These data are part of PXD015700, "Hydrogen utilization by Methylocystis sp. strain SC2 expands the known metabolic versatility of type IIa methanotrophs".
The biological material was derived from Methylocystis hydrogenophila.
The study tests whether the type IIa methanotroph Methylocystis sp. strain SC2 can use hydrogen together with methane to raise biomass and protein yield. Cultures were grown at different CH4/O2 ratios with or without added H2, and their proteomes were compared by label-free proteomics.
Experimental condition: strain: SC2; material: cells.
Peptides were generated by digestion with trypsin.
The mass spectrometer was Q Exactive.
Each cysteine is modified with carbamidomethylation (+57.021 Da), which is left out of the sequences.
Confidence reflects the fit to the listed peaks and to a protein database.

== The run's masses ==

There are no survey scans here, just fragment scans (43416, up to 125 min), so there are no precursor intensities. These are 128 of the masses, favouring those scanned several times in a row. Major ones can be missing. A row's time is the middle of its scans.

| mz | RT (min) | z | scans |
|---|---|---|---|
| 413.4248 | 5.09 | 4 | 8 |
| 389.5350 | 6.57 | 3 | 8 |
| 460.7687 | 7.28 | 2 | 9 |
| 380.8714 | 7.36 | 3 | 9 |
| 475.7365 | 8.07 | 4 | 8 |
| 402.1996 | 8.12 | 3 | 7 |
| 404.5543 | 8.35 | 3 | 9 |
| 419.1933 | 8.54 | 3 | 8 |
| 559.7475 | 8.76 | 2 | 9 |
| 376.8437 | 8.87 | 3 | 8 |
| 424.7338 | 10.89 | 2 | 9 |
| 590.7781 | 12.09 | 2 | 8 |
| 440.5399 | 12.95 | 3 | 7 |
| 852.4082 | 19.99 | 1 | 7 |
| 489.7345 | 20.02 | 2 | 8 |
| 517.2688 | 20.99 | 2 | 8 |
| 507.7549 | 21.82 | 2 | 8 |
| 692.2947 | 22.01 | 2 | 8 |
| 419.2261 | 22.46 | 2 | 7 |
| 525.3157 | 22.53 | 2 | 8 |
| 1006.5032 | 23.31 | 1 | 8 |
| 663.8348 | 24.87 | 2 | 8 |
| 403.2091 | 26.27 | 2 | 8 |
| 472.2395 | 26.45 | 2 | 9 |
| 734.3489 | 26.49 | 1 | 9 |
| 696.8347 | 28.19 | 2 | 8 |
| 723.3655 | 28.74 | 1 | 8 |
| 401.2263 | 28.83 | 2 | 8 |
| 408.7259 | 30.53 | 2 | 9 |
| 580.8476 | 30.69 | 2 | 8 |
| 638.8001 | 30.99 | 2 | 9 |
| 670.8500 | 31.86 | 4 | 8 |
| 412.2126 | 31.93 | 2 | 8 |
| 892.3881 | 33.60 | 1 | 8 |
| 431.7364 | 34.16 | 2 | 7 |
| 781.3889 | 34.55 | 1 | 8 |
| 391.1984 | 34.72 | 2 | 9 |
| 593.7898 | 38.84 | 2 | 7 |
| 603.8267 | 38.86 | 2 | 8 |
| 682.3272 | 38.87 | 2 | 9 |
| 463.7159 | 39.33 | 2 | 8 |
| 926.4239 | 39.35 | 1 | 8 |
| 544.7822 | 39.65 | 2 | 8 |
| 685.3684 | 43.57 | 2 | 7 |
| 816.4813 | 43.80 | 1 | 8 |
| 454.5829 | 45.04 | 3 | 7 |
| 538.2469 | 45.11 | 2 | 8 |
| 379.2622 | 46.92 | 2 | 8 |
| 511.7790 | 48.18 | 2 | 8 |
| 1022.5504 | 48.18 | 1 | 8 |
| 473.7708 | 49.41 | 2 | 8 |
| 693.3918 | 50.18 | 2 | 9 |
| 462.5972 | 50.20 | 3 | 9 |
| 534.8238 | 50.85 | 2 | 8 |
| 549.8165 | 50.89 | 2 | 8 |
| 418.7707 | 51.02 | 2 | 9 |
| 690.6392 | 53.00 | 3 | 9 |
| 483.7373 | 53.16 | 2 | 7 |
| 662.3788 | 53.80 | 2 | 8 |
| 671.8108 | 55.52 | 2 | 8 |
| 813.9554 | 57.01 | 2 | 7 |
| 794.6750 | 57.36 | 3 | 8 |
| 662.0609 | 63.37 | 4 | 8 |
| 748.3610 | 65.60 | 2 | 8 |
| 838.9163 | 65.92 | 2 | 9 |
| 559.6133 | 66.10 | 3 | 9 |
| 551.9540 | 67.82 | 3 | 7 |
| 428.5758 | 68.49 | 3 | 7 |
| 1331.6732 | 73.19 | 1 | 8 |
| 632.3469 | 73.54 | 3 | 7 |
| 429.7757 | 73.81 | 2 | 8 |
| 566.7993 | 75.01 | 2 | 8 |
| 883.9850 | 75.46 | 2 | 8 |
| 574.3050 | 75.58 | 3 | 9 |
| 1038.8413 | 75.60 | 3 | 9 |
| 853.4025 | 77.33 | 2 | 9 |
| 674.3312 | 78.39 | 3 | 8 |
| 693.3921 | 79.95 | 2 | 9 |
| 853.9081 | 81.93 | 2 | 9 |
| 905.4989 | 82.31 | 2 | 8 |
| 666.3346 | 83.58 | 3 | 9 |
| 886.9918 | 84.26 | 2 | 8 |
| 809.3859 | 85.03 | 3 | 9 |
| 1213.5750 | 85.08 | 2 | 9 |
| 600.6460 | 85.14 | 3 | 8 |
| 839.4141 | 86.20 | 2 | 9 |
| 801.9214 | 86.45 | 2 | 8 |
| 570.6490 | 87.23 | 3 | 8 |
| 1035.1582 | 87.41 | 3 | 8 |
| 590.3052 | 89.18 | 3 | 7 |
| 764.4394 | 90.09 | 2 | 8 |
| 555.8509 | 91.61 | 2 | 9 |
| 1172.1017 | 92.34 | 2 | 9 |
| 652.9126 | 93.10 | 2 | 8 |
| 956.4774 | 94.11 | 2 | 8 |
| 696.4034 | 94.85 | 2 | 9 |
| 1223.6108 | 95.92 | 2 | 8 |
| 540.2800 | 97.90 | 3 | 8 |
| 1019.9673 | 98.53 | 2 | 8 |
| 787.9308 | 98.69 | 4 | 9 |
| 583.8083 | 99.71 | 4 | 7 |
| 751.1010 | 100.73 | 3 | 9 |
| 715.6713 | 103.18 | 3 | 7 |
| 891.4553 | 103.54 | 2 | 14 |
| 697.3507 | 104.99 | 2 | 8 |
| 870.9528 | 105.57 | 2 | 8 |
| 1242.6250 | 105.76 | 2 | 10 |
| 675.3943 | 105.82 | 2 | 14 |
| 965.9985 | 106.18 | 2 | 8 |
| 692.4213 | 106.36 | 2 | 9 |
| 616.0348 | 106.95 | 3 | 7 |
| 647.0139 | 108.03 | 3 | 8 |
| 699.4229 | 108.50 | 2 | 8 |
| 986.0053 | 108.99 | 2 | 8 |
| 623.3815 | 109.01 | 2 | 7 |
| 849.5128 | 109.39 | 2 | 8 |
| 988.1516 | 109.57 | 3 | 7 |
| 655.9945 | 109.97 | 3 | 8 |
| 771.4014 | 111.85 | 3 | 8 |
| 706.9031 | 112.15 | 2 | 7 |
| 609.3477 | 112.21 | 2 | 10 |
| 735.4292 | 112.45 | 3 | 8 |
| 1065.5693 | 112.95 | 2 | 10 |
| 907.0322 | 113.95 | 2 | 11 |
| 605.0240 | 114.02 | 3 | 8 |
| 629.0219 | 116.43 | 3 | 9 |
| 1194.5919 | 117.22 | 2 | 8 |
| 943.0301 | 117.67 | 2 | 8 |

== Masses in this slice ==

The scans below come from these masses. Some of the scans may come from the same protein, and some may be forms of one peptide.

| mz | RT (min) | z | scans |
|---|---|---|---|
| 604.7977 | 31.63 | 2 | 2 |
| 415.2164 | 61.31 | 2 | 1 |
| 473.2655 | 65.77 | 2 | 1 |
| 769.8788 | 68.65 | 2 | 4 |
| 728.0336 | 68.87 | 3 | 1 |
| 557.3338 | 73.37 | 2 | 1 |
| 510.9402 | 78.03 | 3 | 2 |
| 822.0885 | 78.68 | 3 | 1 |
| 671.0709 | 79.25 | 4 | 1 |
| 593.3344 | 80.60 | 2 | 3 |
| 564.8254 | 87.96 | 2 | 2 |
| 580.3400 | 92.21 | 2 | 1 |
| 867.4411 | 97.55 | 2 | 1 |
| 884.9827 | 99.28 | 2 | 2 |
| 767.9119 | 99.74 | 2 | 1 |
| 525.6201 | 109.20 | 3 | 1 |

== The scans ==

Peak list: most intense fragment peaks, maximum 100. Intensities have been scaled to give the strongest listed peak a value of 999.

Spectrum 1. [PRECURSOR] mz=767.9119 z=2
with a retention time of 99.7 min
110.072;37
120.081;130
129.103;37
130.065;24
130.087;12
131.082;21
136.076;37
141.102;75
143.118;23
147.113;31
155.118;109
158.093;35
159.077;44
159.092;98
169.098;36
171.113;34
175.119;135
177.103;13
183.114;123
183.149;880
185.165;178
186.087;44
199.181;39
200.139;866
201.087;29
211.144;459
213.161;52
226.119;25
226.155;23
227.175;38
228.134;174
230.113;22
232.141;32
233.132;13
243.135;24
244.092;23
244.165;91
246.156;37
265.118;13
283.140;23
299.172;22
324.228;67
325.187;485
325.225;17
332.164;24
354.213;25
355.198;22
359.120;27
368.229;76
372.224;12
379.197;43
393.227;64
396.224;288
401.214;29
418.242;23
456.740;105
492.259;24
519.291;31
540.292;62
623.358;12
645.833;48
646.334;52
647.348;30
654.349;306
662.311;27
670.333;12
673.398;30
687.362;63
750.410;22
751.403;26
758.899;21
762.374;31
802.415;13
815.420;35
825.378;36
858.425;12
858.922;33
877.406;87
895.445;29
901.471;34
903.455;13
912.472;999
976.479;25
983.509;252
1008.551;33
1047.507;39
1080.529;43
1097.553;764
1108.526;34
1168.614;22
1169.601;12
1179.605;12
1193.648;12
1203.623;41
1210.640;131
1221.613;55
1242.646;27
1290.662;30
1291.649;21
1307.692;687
Identified fragments: 912.472 (y7), 183.149 (int IP-CO), 200.139 (a2), 1097.553 (y9), 1307.692 (y11), 325.187 (b3), 211.144 (int IP), 654.349 (y11++), 396.224 (int PINA), 983.509 (y8), 228.134 (b2), 175.119 (y1), 1210.640 (y10), 120.081 (imm F), 456.740 (y7++), 141.102 (int AP-CO), 324.228 (int IPI), 393.227 (y3), 687.362 (y5), 540.292 (y4), 646.334 (y11-NH3++ 13C), 645.833 (y11-NH3++), 186.087 (int NA), 1080.529 (y9-NH3), 246.156 (y2), 169.098 (int AP), 815.420 (y6), 158.093 (y1-NH3), 1290.662 (y11-NH3), 895.445 (y7-NH3), 226.119 (int PQ), 492.259 (y8++), 283.140 (int NAP), 299.172 (int INA), 670.333 (y5-NH3)
Best candidate: NIPINAPQFFFAR
Match confidence: uncertain, 60%
Alternatives: NIPLNAPQFFFAR (outside chance, 35%)
Mass alone cannot separate the I and L versions.
Source protein: Peptide chain release factor 3 (prfC, A0ABX6EKQ2, Methylocystis rosea)

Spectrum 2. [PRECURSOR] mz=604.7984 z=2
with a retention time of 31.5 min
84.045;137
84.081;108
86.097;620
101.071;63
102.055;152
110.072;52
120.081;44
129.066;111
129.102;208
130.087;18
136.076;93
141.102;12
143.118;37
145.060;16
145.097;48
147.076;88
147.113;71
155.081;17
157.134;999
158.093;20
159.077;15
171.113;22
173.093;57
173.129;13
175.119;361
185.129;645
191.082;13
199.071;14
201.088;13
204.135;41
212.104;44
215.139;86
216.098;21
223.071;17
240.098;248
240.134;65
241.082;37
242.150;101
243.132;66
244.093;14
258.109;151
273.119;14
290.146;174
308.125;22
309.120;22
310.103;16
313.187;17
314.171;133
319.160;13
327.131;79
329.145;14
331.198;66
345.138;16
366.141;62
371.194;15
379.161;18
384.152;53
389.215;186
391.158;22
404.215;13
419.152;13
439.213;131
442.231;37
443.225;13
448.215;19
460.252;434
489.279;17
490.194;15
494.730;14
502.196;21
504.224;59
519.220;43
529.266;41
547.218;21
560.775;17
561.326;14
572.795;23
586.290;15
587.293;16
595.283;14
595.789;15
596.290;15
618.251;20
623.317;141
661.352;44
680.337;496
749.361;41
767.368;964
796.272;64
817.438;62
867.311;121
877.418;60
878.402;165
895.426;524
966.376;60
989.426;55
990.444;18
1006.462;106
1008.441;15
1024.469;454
Identified fragments: 157.134 (a2), 767.368 (y7), 185.129 (b2), 86.097 (imm L/I), 895.426 (y8), 680.337 (y6), 1024.469 (y9), 460.252 (y4), 175.119 (y1), 240.098 (int EQ-H2O), 389.215 (y3), 290.146 (y2), 878.402 (y8-NH3), 102.055 (imm E), 258.109 (int EQ), 623.317 (y5), 84.045 (imm E-H2O), 314.171 (b3), 439.213 (y8-H2O++), 1006.462 (y9-H2O), 136.076 (imm Y), 215.139 (int LE-CO), 327.131 (int EQS-H2O), 243.132 (int LE), 101.071 (imm Q), 877.418 (y8-H2O), 504.224 (y9-NH3++), 529.266 (b5), 143.118 (int AV-CO), 442.231 (b4), 171.113 (int AV), 308.125 (int SGY), 216.098 (int QS), 158.093 (y1-NH3), 448.215 (y8++), 379.161 (int SGYA), 145.060 (int SG), 345.138 (int EQS), 596.290 (precursor-NH3++), 586.290 (b6), 371.194 (int LEQ), 595.789 (precursor-H2O++), 273.119 (y2-NH3), 443.225 (y4-NH3)
Best candidate: ALEQSGYAVDR
Match confidence: secure, 99%
Source protein: DNA-binding response regulator (EHO51_01215, A0A3G8M0I9, Methylocystis rosea)

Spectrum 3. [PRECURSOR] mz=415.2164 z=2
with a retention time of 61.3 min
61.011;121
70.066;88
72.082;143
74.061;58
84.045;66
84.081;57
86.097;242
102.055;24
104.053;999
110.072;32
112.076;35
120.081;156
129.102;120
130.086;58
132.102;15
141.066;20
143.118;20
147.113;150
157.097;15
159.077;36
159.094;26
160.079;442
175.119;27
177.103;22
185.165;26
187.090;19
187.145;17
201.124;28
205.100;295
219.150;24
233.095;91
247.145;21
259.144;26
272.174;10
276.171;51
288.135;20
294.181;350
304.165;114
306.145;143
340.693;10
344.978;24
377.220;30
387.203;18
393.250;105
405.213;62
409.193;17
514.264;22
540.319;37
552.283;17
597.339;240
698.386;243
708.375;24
Identified fragments: 104.053 (imm M), 294.181 (y2), 205.100 (a2), 698.386 (y6), 597.339 (y5), 120.081 (imm F), 147.113 (y1), 306.145 (int TGF), 72.082 (imm V), 129.102 (y1-H2O), 304.165 (int GFV), 393.250 (y3), 233.095 (b2), 405.213 (int TGFV), 74.061 (imm T), 130.086 (y1-NH3), 84.081 (imm K-NH3), 276.171 (y2-H2O), 540.319 (y4), 159.077 (int TG), 219.150 (int FV-CO), 247.145 (int FV), 141.066 (int TG-H2O), 288.135 (int TGF-H2O), 340.693 (y6-H2O++)
Best candidate: MTGFVFK
Match confidence: secure, 99%
Source protein: Peptide chain release factor 3 (prfC, A0ABX6EKQ2, Methylocystis rosea)

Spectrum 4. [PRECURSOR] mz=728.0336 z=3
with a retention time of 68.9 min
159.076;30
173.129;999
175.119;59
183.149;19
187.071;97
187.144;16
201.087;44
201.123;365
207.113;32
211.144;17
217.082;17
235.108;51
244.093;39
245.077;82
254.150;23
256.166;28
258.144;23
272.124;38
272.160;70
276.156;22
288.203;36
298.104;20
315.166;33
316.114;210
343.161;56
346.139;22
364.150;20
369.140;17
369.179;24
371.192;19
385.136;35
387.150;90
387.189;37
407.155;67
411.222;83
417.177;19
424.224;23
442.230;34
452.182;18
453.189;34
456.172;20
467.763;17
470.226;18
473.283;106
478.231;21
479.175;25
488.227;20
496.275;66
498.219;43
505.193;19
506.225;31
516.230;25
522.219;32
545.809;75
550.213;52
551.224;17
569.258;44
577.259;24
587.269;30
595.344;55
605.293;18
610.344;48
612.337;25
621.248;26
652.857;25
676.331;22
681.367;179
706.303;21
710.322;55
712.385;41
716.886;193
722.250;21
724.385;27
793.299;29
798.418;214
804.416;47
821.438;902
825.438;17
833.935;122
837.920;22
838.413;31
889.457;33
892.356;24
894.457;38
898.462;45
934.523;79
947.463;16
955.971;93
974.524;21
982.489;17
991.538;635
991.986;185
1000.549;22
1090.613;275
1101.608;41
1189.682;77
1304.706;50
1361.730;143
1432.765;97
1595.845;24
Identified fragments: 173.129 (a2), 821.438 (y7), 991.538 (y9), 201.123 (b2), 1090.613 (y10), 798.418 (y15++), 316.114 (int ADE), 716.886 (y14++), 681.367 (y13++), 1361.730 (y13), 833.935 (y16++), 473.283 (y4), 1432.765 (y14), 187.071 (int AD), 955.971 (y18++), 387.150 (int ADEA), 411.222 (y7++), 245.077 (int DE), 934.523 (y8), 1189.682 (y11), 545.809 (y10++), 272.160 (b3), 407.155 (int YAGD), 496.275 (y9++), 175.119 (y1), 343.161 (int AGDV), 595.344 (y11++), 235.108 (int AY), 1304.706 (y12), 610.344 (y5), 804.416 (y7-NH3), 898.462 (y17++), 201.087 (int EA), 569.258 (b6-H2O), 498.219 (b5-H2O), 244.093 (int AGD), 272.124 (int GDV), 387.189 (b4), 288.203 (y2), 889.457 (y17-H2O++), 207.113 (int AY-CO), 587.269 (b6), 159.076 (int AD-CO), 256.166 (int VVG), 724.385 (y6), 516.230 (b5), 479.175 (int DEAY), 652.857 (y12++), 369.179 (b4-H2O), 254.150 (b3-H2O), 346.139 (int EAY-H2O), 974.524 (y9-NH3), 364.150 (int EAY), 298.104 (int ADE-H2O), 371.192 (int GDVV), 183.149 (int LP-CO), 211.144 (int LP), 982.489 (y19-H2O++), 467.763 (y8++), 217.082 (int DE-CO), 947.463 (y18-NH3++)
Best candidate: SIADEAYAGDVVGLPNHGQLR
Match confidence: secure, 99%
Source protein: Peptide chain release factor 3 (prfC, A0ABX6EKQ2, Methylocystis rosea)

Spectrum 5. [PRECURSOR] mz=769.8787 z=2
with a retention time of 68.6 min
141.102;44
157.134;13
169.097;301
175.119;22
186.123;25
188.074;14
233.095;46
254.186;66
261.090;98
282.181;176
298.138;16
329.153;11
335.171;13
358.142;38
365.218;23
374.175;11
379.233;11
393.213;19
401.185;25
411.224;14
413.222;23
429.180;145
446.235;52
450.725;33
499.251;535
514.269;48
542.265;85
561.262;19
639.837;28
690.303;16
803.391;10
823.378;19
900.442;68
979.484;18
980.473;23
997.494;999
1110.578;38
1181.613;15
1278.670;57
Identified fragments: 997.494 (y9), 499.251 (y9++), 169.097 (int PA), 282.181 (int PAI), 429.180 (b4), 261.090 (b2), 542.265 (b5), 900.442 (y8), 1278.670 (y12), 446.235 (y4), 514.269 (a5), 233.095 (a2), 141.102 (int PA-CO), 358.142 (b3), 1110.578 (y10), 450.725 (y8++), 639.837 (y12++), 401.185 (a4), 980.473 (y9-NH3), 175.119 (y1), 561.262 (y5), 979.484 (y9-H2O), 298.138 (int EPA), 690.303 (y6), 1181.613 (y11), 411.224 (int EPAI), 379.233 (int PAIP), 803.391 (y7)
Best candidate: MEPAIPPIEDGAE[Methyl]R
Match confidence: favoured, 80%
Alternatives: something unlisted (outside chance, 20%)
Source protein: Group III truncated hemoglobin (EHO51_16520, A0A3G8M894, Methylocystis rosea), if the peptide is right

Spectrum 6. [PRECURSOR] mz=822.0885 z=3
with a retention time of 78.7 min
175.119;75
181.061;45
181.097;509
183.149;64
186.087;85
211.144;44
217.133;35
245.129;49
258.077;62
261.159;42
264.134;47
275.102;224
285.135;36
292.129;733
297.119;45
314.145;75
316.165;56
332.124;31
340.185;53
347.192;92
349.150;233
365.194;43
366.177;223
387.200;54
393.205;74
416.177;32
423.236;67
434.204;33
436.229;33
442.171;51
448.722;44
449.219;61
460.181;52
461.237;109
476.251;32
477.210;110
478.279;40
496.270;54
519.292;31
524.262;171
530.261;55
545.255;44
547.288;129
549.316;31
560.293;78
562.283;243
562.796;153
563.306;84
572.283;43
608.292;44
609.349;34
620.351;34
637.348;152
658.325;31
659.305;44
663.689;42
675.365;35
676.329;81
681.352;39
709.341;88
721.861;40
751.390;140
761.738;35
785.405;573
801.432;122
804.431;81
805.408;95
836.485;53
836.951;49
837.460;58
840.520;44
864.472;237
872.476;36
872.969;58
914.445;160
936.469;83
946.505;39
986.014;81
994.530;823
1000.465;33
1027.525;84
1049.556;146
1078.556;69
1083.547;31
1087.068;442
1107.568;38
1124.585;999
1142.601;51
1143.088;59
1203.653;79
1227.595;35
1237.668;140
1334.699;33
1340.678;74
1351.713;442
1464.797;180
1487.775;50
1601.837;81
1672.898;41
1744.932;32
Identified fragments: 1124.585 (y9), 994.530 (y17++), 292.129 (b2), 785.405 (y6), 1087.068 (y19++), 1351.713 (y11), 349.150 (b3), 275.102 (b2-NH3), 1464.797 (y12), 524.262 (int PFAAH), 914.445 (y7), 562.796 (y9++), 637.348 (int PFAAHI), 1049.556 (y18-H2O++), 1237.668 (y10), 801.432 (y13++), 477.210 (b4), 186.087 (int QG), 1027.525 (y8), 986.014 (y17-NH3++), 560.293 (y4), 175.119 (y1), 314.145 (int QGQ), 393.205 (y6++), 1340.678 (b12), 1078.556 (y19-NH3++), 423.236 (y3), 183.149 (int LP-CO), 449.219 (y7-NH3++), 837.460 (y14++ 13C), 316.165 (int PFA), 387.200 (int PFAA), 340.185 (int PIE), 460.181 (b4-NH3), 836.951 (y14++), 245.129 (int PF), 264.134 (a2), 211.144 (int LP), 448.722 (y7-H2O++), 365.194 (int HIN), 1672.898 (y14), 478.279 (int HINL), 1107.568 (y9-NH3), 285.135 (int HF), 872.476 (y15++), 1227.595 (b11), 217.133 (int PF-CO), 1000.465 (b9), 436.229 (int AHIN), 332.124 (b3-NH3)
Best candidate: YQGQPFAAHINLPIEPQHFTR
Match confidence: secure, 99%
Source protein: Group III truncated hemoglobin (EHO51_16520, A0A3G8M894, Methylocystis rosea)

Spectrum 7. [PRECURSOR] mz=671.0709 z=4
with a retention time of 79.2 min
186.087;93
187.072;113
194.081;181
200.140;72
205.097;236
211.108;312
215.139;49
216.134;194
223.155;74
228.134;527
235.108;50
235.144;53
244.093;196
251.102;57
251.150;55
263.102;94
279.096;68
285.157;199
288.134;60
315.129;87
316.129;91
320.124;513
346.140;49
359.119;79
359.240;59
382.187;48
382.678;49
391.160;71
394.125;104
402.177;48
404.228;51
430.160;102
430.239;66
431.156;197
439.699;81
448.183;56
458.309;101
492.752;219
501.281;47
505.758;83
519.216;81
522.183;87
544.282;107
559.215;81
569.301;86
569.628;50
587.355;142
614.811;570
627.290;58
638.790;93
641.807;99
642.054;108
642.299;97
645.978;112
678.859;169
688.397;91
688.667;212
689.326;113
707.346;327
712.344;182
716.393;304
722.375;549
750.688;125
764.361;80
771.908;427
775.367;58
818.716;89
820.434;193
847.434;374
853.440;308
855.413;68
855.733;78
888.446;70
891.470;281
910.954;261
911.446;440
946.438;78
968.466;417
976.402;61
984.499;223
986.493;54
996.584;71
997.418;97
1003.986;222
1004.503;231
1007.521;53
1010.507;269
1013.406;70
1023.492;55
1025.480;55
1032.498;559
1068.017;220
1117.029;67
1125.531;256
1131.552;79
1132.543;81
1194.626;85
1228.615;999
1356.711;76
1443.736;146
Identified fragments: 1032.498 (y18++), 722.375 (y12++), 228.134 (b2), 320.124 (int GFD), 771.908 (y13++), 968.466 (y16++), 847.434 (y7), 211.108 (b2-NH3), 853.440 (y14++), 716.393 (y6), 910.954 (y15++), 1125.531 (y20++), 205.097 (int GF), 984.499 (y8), 1003.986 (y17++), 1068.017 (y19++), 492.752 (y8++), 688.667 (y18+++), 285.157 (b3), 244.093 (int DAG), 712.344 (y19+++), 1443.736 (y12), 587.355 (y5), 750.688 (y20+++), 187.072 (int DA), 645.978 (y16+++), 394.125 (int DDY), 458.309 (y4), 263.102 (int FD), 186.087 (int QG), 818.716 (y22+++), 315.129 (int DAGA), 569.301 (y14+++), 1131.552 (y9), 359.119 (int GADD), 200.140 (a2), 391.160 (int GFDA), 279.096 (int DY), 976.402 (b10), 359.240 (y3), 251.102 (int DY-CO), 448.183 (int QGFD), 1023.492 (y18-H2O++), 235.108 (int FD-CO)
Best candidate: VQGFDAGADDYVAKP[Oxidation]FHMEEVLAR
Match confidence: probable, 95%
Source protein: DNA-binding response regulator (EHO51_01215, A0A3G8M0I9, Methylocystis rosea)

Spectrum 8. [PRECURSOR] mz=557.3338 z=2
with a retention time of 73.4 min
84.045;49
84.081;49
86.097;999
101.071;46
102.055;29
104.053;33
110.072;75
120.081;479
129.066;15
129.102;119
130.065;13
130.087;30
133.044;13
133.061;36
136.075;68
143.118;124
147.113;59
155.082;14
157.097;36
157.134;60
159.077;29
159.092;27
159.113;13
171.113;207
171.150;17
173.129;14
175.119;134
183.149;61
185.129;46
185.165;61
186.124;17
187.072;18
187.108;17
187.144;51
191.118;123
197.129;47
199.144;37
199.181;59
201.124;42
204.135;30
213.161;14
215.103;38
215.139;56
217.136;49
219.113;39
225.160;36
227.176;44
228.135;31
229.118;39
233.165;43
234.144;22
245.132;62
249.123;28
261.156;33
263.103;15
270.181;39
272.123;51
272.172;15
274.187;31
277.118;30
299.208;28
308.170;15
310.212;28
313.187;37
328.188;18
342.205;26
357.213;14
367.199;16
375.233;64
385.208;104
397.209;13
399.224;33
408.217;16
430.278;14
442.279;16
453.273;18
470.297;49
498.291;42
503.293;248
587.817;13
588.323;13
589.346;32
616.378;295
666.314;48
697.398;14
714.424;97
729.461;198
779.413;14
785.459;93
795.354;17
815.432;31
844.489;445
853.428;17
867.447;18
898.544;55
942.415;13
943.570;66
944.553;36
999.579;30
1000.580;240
Identified fragments: 86.097 (imm L/I), 844.489 (y7), 616.378 (y5), 503.293 (y4), 1000.580 (y9), 171.113 (b2), 729.461 (y6), 175.119 (y1), 143.118 (a2), 129.102 (int GV-CO), 385.208 (b4), 375.233 (y3), 199.181 (int LI-CO), 272.123 (int GVD), 84.045 (imm Q-NH3), 470.297 (a5), 101.071 (imm Q), 227.176 (int LI), 498.291 (b5), 201.124 (int TV), 229.118 (int DL), 270.181 (b3), 215.103 (int VD), 157.097 (int GV), 274.187 (y2), 342.205 (int DLI), 328.188 (int VDL), 187.108 (int VD-CO), 367.199 (b4-H2O), 357.213 (a4), 173.129 (int TV-CO)
Best candidate: LGVDLIQTVR
Match confidence: secure, 99%
Source protein: DNA-binding response regulator (EHO51_01215, A0A3G8M0I9, Methylocystis rosea)

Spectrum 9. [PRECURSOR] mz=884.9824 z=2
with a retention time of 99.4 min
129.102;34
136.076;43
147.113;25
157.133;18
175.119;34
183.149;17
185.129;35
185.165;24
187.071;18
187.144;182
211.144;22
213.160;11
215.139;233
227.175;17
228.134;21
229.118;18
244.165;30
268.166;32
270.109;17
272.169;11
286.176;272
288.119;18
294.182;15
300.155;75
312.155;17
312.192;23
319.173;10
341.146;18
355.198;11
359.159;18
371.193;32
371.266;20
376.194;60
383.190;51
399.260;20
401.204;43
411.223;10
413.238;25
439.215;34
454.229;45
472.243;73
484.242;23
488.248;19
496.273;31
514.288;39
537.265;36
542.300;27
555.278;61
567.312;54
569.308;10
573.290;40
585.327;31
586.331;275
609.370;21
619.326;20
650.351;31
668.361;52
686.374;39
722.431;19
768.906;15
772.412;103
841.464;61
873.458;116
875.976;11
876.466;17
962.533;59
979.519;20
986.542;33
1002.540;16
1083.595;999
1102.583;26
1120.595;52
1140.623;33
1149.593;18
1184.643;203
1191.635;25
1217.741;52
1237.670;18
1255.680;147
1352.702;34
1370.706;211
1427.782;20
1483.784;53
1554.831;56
Identified fragments: 1083.595 (y10), 586.331 (y6), 286.176 (b3), 215.139 (b2), 1370.706 (y13), 1184.643 (y11), 187.144 (a2), 1255.680 (y12), 873.458 (y8), 772.412 (y7), 300.155 (int ALD), 376.194 (y4), 1554.831 (y15), 567.312 (b6-H2O), 1483.784 (y14), 668.361 (b7-H2O), 401.204 (int LDAT), 514.288 (b5), 686.374 (b7), 185.129 (int LA), 175.119 (y1), 1352.702 (y13-H2O), 986.542 (y9), 268.166 (b3-H2O), 371.193 (int ALDA), 496.273 (b5-H2O), 585.327 (b6), 542.300 (y10++), 413.238 (int LALD), 312.192 (int TPI), 211.144 (int PI), 371.266 (a4), 399.260 (b4), 1237.670 (y12-H2O), 157.133 (int LA-CO), 229.118 (int LD), 187.071 (int DA), 288.119 (int DAT), 876.466 (precursor-NH3++), 270.109 (int DAT-H2O), 183.149 (int PI-CO), 294.182 (int TPI-H2O), 768.906 (y15-H2O++), 875.976 (precursor-H2O++), 355.198 (int PIGS), 569.308 (y6-NH3), 319.173 (y3)
Best candidate: TLALDATPITWPIGSGR
Match confidence: secure, 99%
Source protein: Peptide chain release factor 3 (prfC, A0ABX6EKQ2, Methylocystis rosea)

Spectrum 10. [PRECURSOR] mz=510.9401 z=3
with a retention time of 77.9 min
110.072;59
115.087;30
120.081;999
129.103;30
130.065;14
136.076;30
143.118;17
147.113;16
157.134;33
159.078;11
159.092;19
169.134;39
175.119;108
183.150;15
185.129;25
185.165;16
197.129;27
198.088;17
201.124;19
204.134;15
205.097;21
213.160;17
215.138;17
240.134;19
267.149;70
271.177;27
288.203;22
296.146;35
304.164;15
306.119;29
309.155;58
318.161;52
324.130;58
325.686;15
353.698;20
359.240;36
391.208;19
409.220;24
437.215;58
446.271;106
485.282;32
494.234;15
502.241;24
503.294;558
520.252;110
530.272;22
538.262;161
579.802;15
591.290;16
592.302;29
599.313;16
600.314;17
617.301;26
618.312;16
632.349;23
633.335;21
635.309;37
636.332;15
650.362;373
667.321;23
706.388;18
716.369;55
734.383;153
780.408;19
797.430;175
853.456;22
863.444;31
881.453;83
Identified fragments: 120.081 (imm F), 503.294 (y5), 650.362 (y6), 797.430 (y7), 538.262 (b5), 734.383 (b7), 520.252 (b5-H2O), 175.119 (y1), 446.271 (y4), 881.453 (b8), 110.072 (imm H), 437.215 (b4), 324.130 (b3), 309.155 (b6-H2O++), 716.369 (b7-H2O), 318.161 (b6++), 169.134 (int PV-CO), 635.309 (b6), 359.240 (y3), 157.134 (int AL-CO), 485.282 (y5-H2O), 863.444 (b8-H2O), 306.119 (b3-H2O), 271.177 (y2-NH3), 197.129 (int PV), 617.301 (b6-H2O), 185.129 (int AL), 409.220 (a4), 632.349 (y6-H2O), 853.456 (a8), 288.203 (y2), 633.335 (y6-NH3), 205.097 (int FG), 780.408 (y7-NH3), 706.388 (a7), 215.138 (int LT), 325.686 (y6++), 159.078 (a2)
Best candidate: EGHLTPVFFGSALR
Match confidence: secure, 99%
Source protein: Peptide chain release factor 3 (prfC, A0ABX6EKQ2, Methylocystis rosea)

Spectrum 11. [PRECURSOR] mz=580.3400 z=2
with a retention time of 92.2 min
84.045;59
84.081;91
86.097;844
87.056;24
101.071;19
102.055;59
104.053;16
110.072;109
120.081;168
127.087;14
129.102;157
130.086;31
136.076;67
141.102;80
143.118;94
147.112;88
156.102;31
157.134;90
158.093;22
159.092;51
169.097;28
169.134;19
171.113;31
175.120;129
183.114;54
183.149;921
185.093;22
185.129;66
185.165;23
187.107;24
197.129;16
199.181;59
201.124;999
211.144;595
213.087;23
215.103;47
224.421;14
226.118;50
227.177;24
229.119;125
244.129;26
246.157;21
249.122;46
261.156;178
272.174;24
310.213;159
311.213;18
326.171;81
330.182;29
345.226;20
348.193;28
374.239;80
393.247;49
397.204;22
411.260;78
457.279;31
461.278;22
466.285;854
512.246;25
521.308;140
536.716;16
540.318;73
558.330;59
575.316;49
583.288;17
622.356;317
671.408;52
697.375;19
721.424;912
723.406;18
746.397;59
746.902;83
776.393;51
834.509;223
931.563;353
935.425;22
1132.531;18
Identified fragments: 201.124 (a2), 183.149 (int IP-CO), 721.424 (y6), 466.285 (y8++), 86.097 (imm L/I), 211.144 (int IP), 931.563 (y8), 622.356 (y5), 834.509 (y7), 261.156 (y2), 120.081 (imm F), 310.213 (int PIV), 129.102 (y1-H2O), 521.308 (y4), 229.119 (b2), 84.081 (imm K-NH3), 147.112 (y1), 326.171 (b3), 374.239 (y3), 411.260 (int PIVT), 558.330 (int PIVTF), 249.122 (int TF), 130.086 (y1-NH3), 457.279 (y8-H2O++), 330.182 (int VTF-H2O), 348.193 (int VTF), 244.129 (y2-NH3), 87.056 (imm N), 461.278 (int IVTF)
Best candidate: DIPIVTFINK
Match confidence: secure, 99%
Source protein: Peptide chain release factor 3 (prfC, A0ABX6EKQ2, Methylocystis rosea)

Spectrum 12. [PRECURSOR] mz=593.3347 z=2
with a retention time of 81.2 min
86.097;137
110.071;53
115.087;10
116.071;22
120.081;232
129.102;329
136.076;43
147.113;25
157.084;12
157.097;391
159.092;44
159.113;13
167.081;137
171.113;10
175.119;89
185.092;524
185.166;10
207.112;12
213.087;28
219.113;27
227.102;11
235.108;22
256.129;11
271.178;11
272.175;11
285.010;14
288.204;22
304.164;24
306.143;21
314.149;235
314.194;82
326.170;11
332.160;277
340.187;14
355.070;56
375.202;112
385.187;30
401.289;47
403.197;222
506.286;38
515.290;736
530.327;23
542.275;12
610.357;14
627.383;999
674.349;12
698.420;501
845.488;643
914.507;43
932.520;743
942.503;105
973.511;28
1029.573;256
Identified fragments: 627.383 (y5), 932.520 (y8), 515.290 (y9++), 845.488 (y7), 185.092 (int PS), 698.420 (y6), 157.097 (b2), 129.102 (a2), 332.160 (int PSF), 1029.573 (y9), 314.149 (int PSF-H2O), 120.081 (imm F), 403.197 (int PSFA), 86.097 (imm L/I), 167.081 (int PS-H2O), 175.119 (y1), 314.194 (y5++), 401.289 (y3), 914.507 (y8-H2O), 506.286 (y9-H2O++), 219.113 (int FA), 530.327 (y4), 235.108 (int SF), 288.204 (y2), 306.143 (int SFA), 610.357 (y5-NH3), 340.187 (int PEI), 207.112 (int SF-CO), 227.102 (int PE), 271.178 (y2-NH3)
Best candidate: GVPSFAPEILR
Match confidence: secure, 99%
Source protein: Peptide chain release factor 3 (prfC, A0ABX6EKQ2, Methylocystis rosea)

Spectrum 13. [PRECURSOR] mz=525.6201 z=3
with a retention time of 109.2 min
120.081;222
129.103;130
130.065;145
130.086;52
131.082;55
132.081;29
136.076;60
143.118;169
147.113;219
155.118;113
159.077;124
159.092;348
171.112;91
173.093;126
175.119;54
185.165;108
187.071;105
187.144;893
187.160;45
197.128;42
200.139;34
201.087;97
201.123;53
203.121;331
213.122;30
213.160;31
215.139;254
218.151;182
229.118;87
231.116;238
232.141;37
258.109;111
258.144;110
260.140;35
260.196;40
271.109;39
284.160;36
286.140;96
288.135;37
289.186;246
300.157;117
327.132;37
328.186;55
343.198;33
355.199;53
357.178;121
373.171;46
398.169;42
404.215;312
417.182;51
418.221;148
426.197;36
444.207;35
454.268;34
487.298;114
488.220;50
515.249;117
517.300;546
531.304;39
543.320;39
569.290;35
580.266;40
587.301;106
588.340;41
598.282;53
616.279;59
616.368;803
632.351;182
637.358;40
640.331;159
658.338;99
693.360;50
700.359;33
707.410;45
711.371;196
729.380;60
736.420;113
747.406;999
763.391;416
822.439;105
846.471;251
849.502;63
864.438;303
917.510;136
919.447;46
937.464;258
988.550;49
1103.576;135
Identified fragments: 747.406 (y7), 187.144 (a2), 616.368 (y6), 517.300 (y5), 203.121 (int VM-CO), 404.215 (y4), 215.139 (b2), 846.471 (y8), 289.186 (y3), 231.116 (int VM), 147.113 (y1), 711.371 (b8-H2O), 218.151 (y2), 143.118 (int AV-CO), 640.331 (b7-H2O), 917.510 (y9), 1103.576 (y11), 129.103 (y1-H2O), 159.077 (int SA), 357.178 (int AVDA), 300.157 (int IDA), 258.109 (int DAA), 258.144 (int SAV), 185.165 (int VI-CO), 587.301 (b6), 187.071 (int DA), 658.338 (b7), 286.140 (int AVD), 171.112 (int AV), 229.118 (int ID), 729.380 (b8), 131.082 (int SA-CO), 328.186 (int VID), 201.123 (y2-NH3), 355.199 (b4-H2O), 130.086 (y1-NH3), 988.550 (y10), 373.171 (int SAVD), 197.128 (b2-H2O), 284.160 (b3-H2O), 569.290 (b6-H2O), 454.268 (b5-H2O), 200.139 (y2-H2O), 213.160 (int VI)
Best candidate: TLSAVDAAVMVIDAAK
Match confidence: secure, 99%
Source protein: Peptide chain release factor 3 (prfC, A0ABX6EKQ2, Methylocystis rosea)
Apparently also in the isolation window: WTMTIWGR (2+), giving 175.119 (y1), 232.141 (y2), 288.135 (b2), 418.221 (y3), 531.304 (y4), 632.351 (y5), 763.391 (y6), 864.438 (y7)

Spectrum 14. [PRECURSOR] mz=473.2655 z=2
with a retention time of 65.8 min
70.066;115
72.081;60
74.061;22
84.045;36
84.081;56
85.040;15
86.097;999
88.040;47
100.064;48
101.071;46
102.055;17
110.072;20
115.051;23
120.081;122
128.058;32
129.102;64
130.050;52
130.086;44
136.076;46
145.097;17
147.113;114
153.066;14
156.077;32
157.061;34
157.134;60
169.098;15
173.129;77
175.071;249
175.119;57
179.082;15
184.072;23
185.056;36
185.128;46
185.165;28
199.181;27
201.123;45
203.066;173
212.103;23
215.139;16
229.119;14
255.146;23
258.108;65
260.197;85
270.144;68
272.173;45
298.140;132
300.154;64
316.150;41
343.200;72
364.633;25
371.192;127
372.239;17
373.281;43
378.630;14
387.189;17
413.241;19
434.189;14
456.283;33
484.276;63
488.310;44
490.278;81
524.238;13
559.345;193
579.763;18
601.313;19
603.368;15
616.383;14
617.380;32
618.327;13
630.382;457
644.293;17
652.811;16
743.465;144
Identified fragments: none
Best candidate: no reliable match

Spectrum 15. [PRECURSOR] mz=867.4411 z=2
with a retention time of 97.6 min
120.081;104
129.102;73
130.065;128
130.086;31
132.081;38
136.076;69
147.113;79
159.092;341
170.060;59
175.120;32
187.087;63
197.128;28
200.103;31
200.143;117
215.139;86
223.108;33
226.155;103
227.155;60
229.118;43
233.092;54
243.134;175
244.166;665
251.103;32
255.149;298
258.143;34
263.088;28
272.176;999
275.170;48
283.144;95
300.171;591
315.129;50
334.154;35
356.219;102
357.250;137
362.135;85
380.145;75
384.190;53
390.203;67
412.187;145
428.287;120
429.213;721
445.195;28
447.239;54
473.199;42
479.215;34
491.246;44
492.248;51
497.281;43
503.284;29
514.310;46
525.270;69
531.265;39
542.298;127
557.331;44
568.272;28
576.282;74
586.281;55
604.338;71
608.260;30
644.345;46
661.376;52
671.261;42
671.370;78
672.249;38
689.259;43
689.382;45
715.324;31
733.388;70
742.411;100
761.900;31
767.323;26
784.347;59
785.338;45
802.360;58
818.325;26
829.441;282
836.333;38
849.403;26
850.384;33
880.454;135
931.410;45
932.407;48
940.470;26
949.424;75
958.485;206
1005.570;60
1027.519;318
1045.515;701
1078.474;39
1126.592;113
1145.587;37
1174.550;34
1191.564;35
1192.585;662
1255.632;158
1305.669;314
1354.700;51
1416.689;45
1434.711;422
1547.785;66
Identified fragments: 272.176 (a2), 429.213 (b3), 1045.515 (y10), 244.166 (y2), 1192.585 (y11), 300.171 (b2), 1434.711 (y13), 159.092 (imm W), 1305.669 (y12), 829.441 (y8), 958.485 (y9), 243.134 (int LE), 357.250 (y3), 542.298 (b4), 428.287 (y4), 120.081 (imm F), 226.155 (y2-H2O), 356.219 (int LEL), 742.411 (y7), 215.139 (int LE-CO), 147.113 (y1), 671.370 (y6), 129.102 (y1-H2O), 390.203 (int ELF), 1547.785 (y14), 315.129 (int ANE), 1416.689 (y13-H2O), 557.331 (y5), 130.086 (y1-NH3), 503.284 (int LELF), 940.470 (y9-H2O)
Best candidate: WLELFSESANEALPK
Match confidence: secure, 99%
Source protein: Group III truncated hemoglobin (EHO51_16520, A0A3G8M894, Methylocystis rosea)

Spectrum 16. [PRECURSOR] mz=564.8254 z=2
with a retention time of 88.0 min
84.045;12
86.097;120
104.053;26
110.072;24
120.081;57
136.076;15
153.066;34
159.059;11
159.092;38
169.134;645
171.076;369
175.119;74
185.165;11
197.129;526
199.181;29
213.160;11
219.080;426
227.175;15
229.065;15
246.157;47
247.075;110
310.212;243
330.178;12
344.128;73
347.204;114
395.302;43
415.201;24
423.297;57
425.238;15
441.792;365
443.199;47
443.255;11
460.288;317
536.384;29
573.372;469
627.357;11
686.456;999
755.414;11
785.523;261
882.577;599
Identified fragments: 686.456 (y6), 169.134 (int PV-CO), 882.577 (y8), 197.129 (int PV), 573.372 (y5), 219.080 (a2), 441.792 (y8++), 460.288 (y4), 785.523 (y7), 310.212 (int PVL), 86.097 (imm L/I), 347.204 (y3), 247.075 (b2), 175.119 (y1), 344.128 (b3), 423.297 (int PVLI), 443.199 (b4), 246.157 (y2), 536.384 (int PVLIL), 199.181 (int LI-CO), 104.053 (imm M), 415.201 (a4), 229.065 (b2-H2O), 227.175 (int LI), 330.178 (y3-NH3), 185.165 (int VL-CO), 213.160 (int VL)
Best candidate: DMPVLILTAR
Match confidence: secure, 99%
Source protein: DNA-binding response regulator (EHO51_01215, A0A3G8M0I9, Methylocystis rosea)

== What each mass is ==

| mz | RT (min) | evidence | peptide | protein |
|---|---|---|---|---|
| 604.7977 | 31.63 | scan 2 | ALEQSGYAVDR | DNA-binding response regulator (A0A3G8M0I9) |
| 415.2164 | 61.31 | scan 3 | MTGFVFK | prfC |
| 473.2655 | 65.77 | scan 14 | unknown | - |
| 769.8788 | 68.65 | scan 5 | MEPAIPPIEDGAE[Methyl]R (uncertain) | Group III truncated hemoglobin (A0A3G8M894), if the peptide is right |
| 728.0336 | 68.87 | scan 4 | SIADEAYAGDVVGLPNHGQLR | prfC |
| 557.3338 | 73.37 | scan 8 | LGVDLIQTVR | DNA-binding response regulator (A0A3G8M0I9) |
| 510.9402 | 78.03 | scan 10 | EGHLTPVFFGSALR | prfC |
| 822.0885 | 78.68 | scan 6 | YQGQPFAAHINLPIEPQHFTR | Group III truncated hemoglobin (A0A3G8M894) |
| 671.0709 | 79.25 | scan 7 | VQGFDAGADDYVAKP[Oxidation]FHMEEVLAR | DNA-binding response regulator (A0A3G8M0I9) |
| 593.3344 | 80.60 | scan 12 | GVPSFAPEILR | prfC |
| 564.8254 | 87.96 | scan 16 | DMPVLILTAR | DNA-binding response regulator (A0A3G8M0I9) |
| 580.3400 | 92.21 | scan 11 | DIPIVTFINK | prfC |
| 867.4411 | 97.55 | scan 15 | WLELFSESANEALPK | Group III truncated hemoglobin (A0A3G8M894) |
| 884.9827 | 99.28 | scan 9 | TLALDATPITWPIGSGR | prfC |
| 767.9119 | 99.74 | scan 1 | NIPINAPQFFFAR (I or L uncertain) | prfC |
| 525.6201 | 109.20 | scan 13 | TLSAVDAAVMVIDAAK | prfC |

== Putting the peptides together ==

- Scans 1, 3, 4, 9, 10, 11, 12 and 13: 8 peptides of Peptide chain release factor 3 (prfC, A0ABX6EKQ2, Methylocystis rosea). These scans cover residues 101-116, 133-142, 160-176, 241-254, 289-295, 332-344, 347-367 and 382-392 of its 527 residues.
- Scans 2, 7, 8 and 16: 4 peptides of DNA-binding response regulator (EHO51_01215, A0A3G8M0I9, Methylocystis rosea). These scans cover residues 19-29, 72-81, 88-111 and 201-210 of its 227 residues.
- Scans 6 and 15: 2 peptides of Group III truncated hemoglobin (EHO51_16520, A0A3G8M894, Methylocystis rosea). These scans cover residues 69-104 of its 141 residues. Scan 5 may belong here too.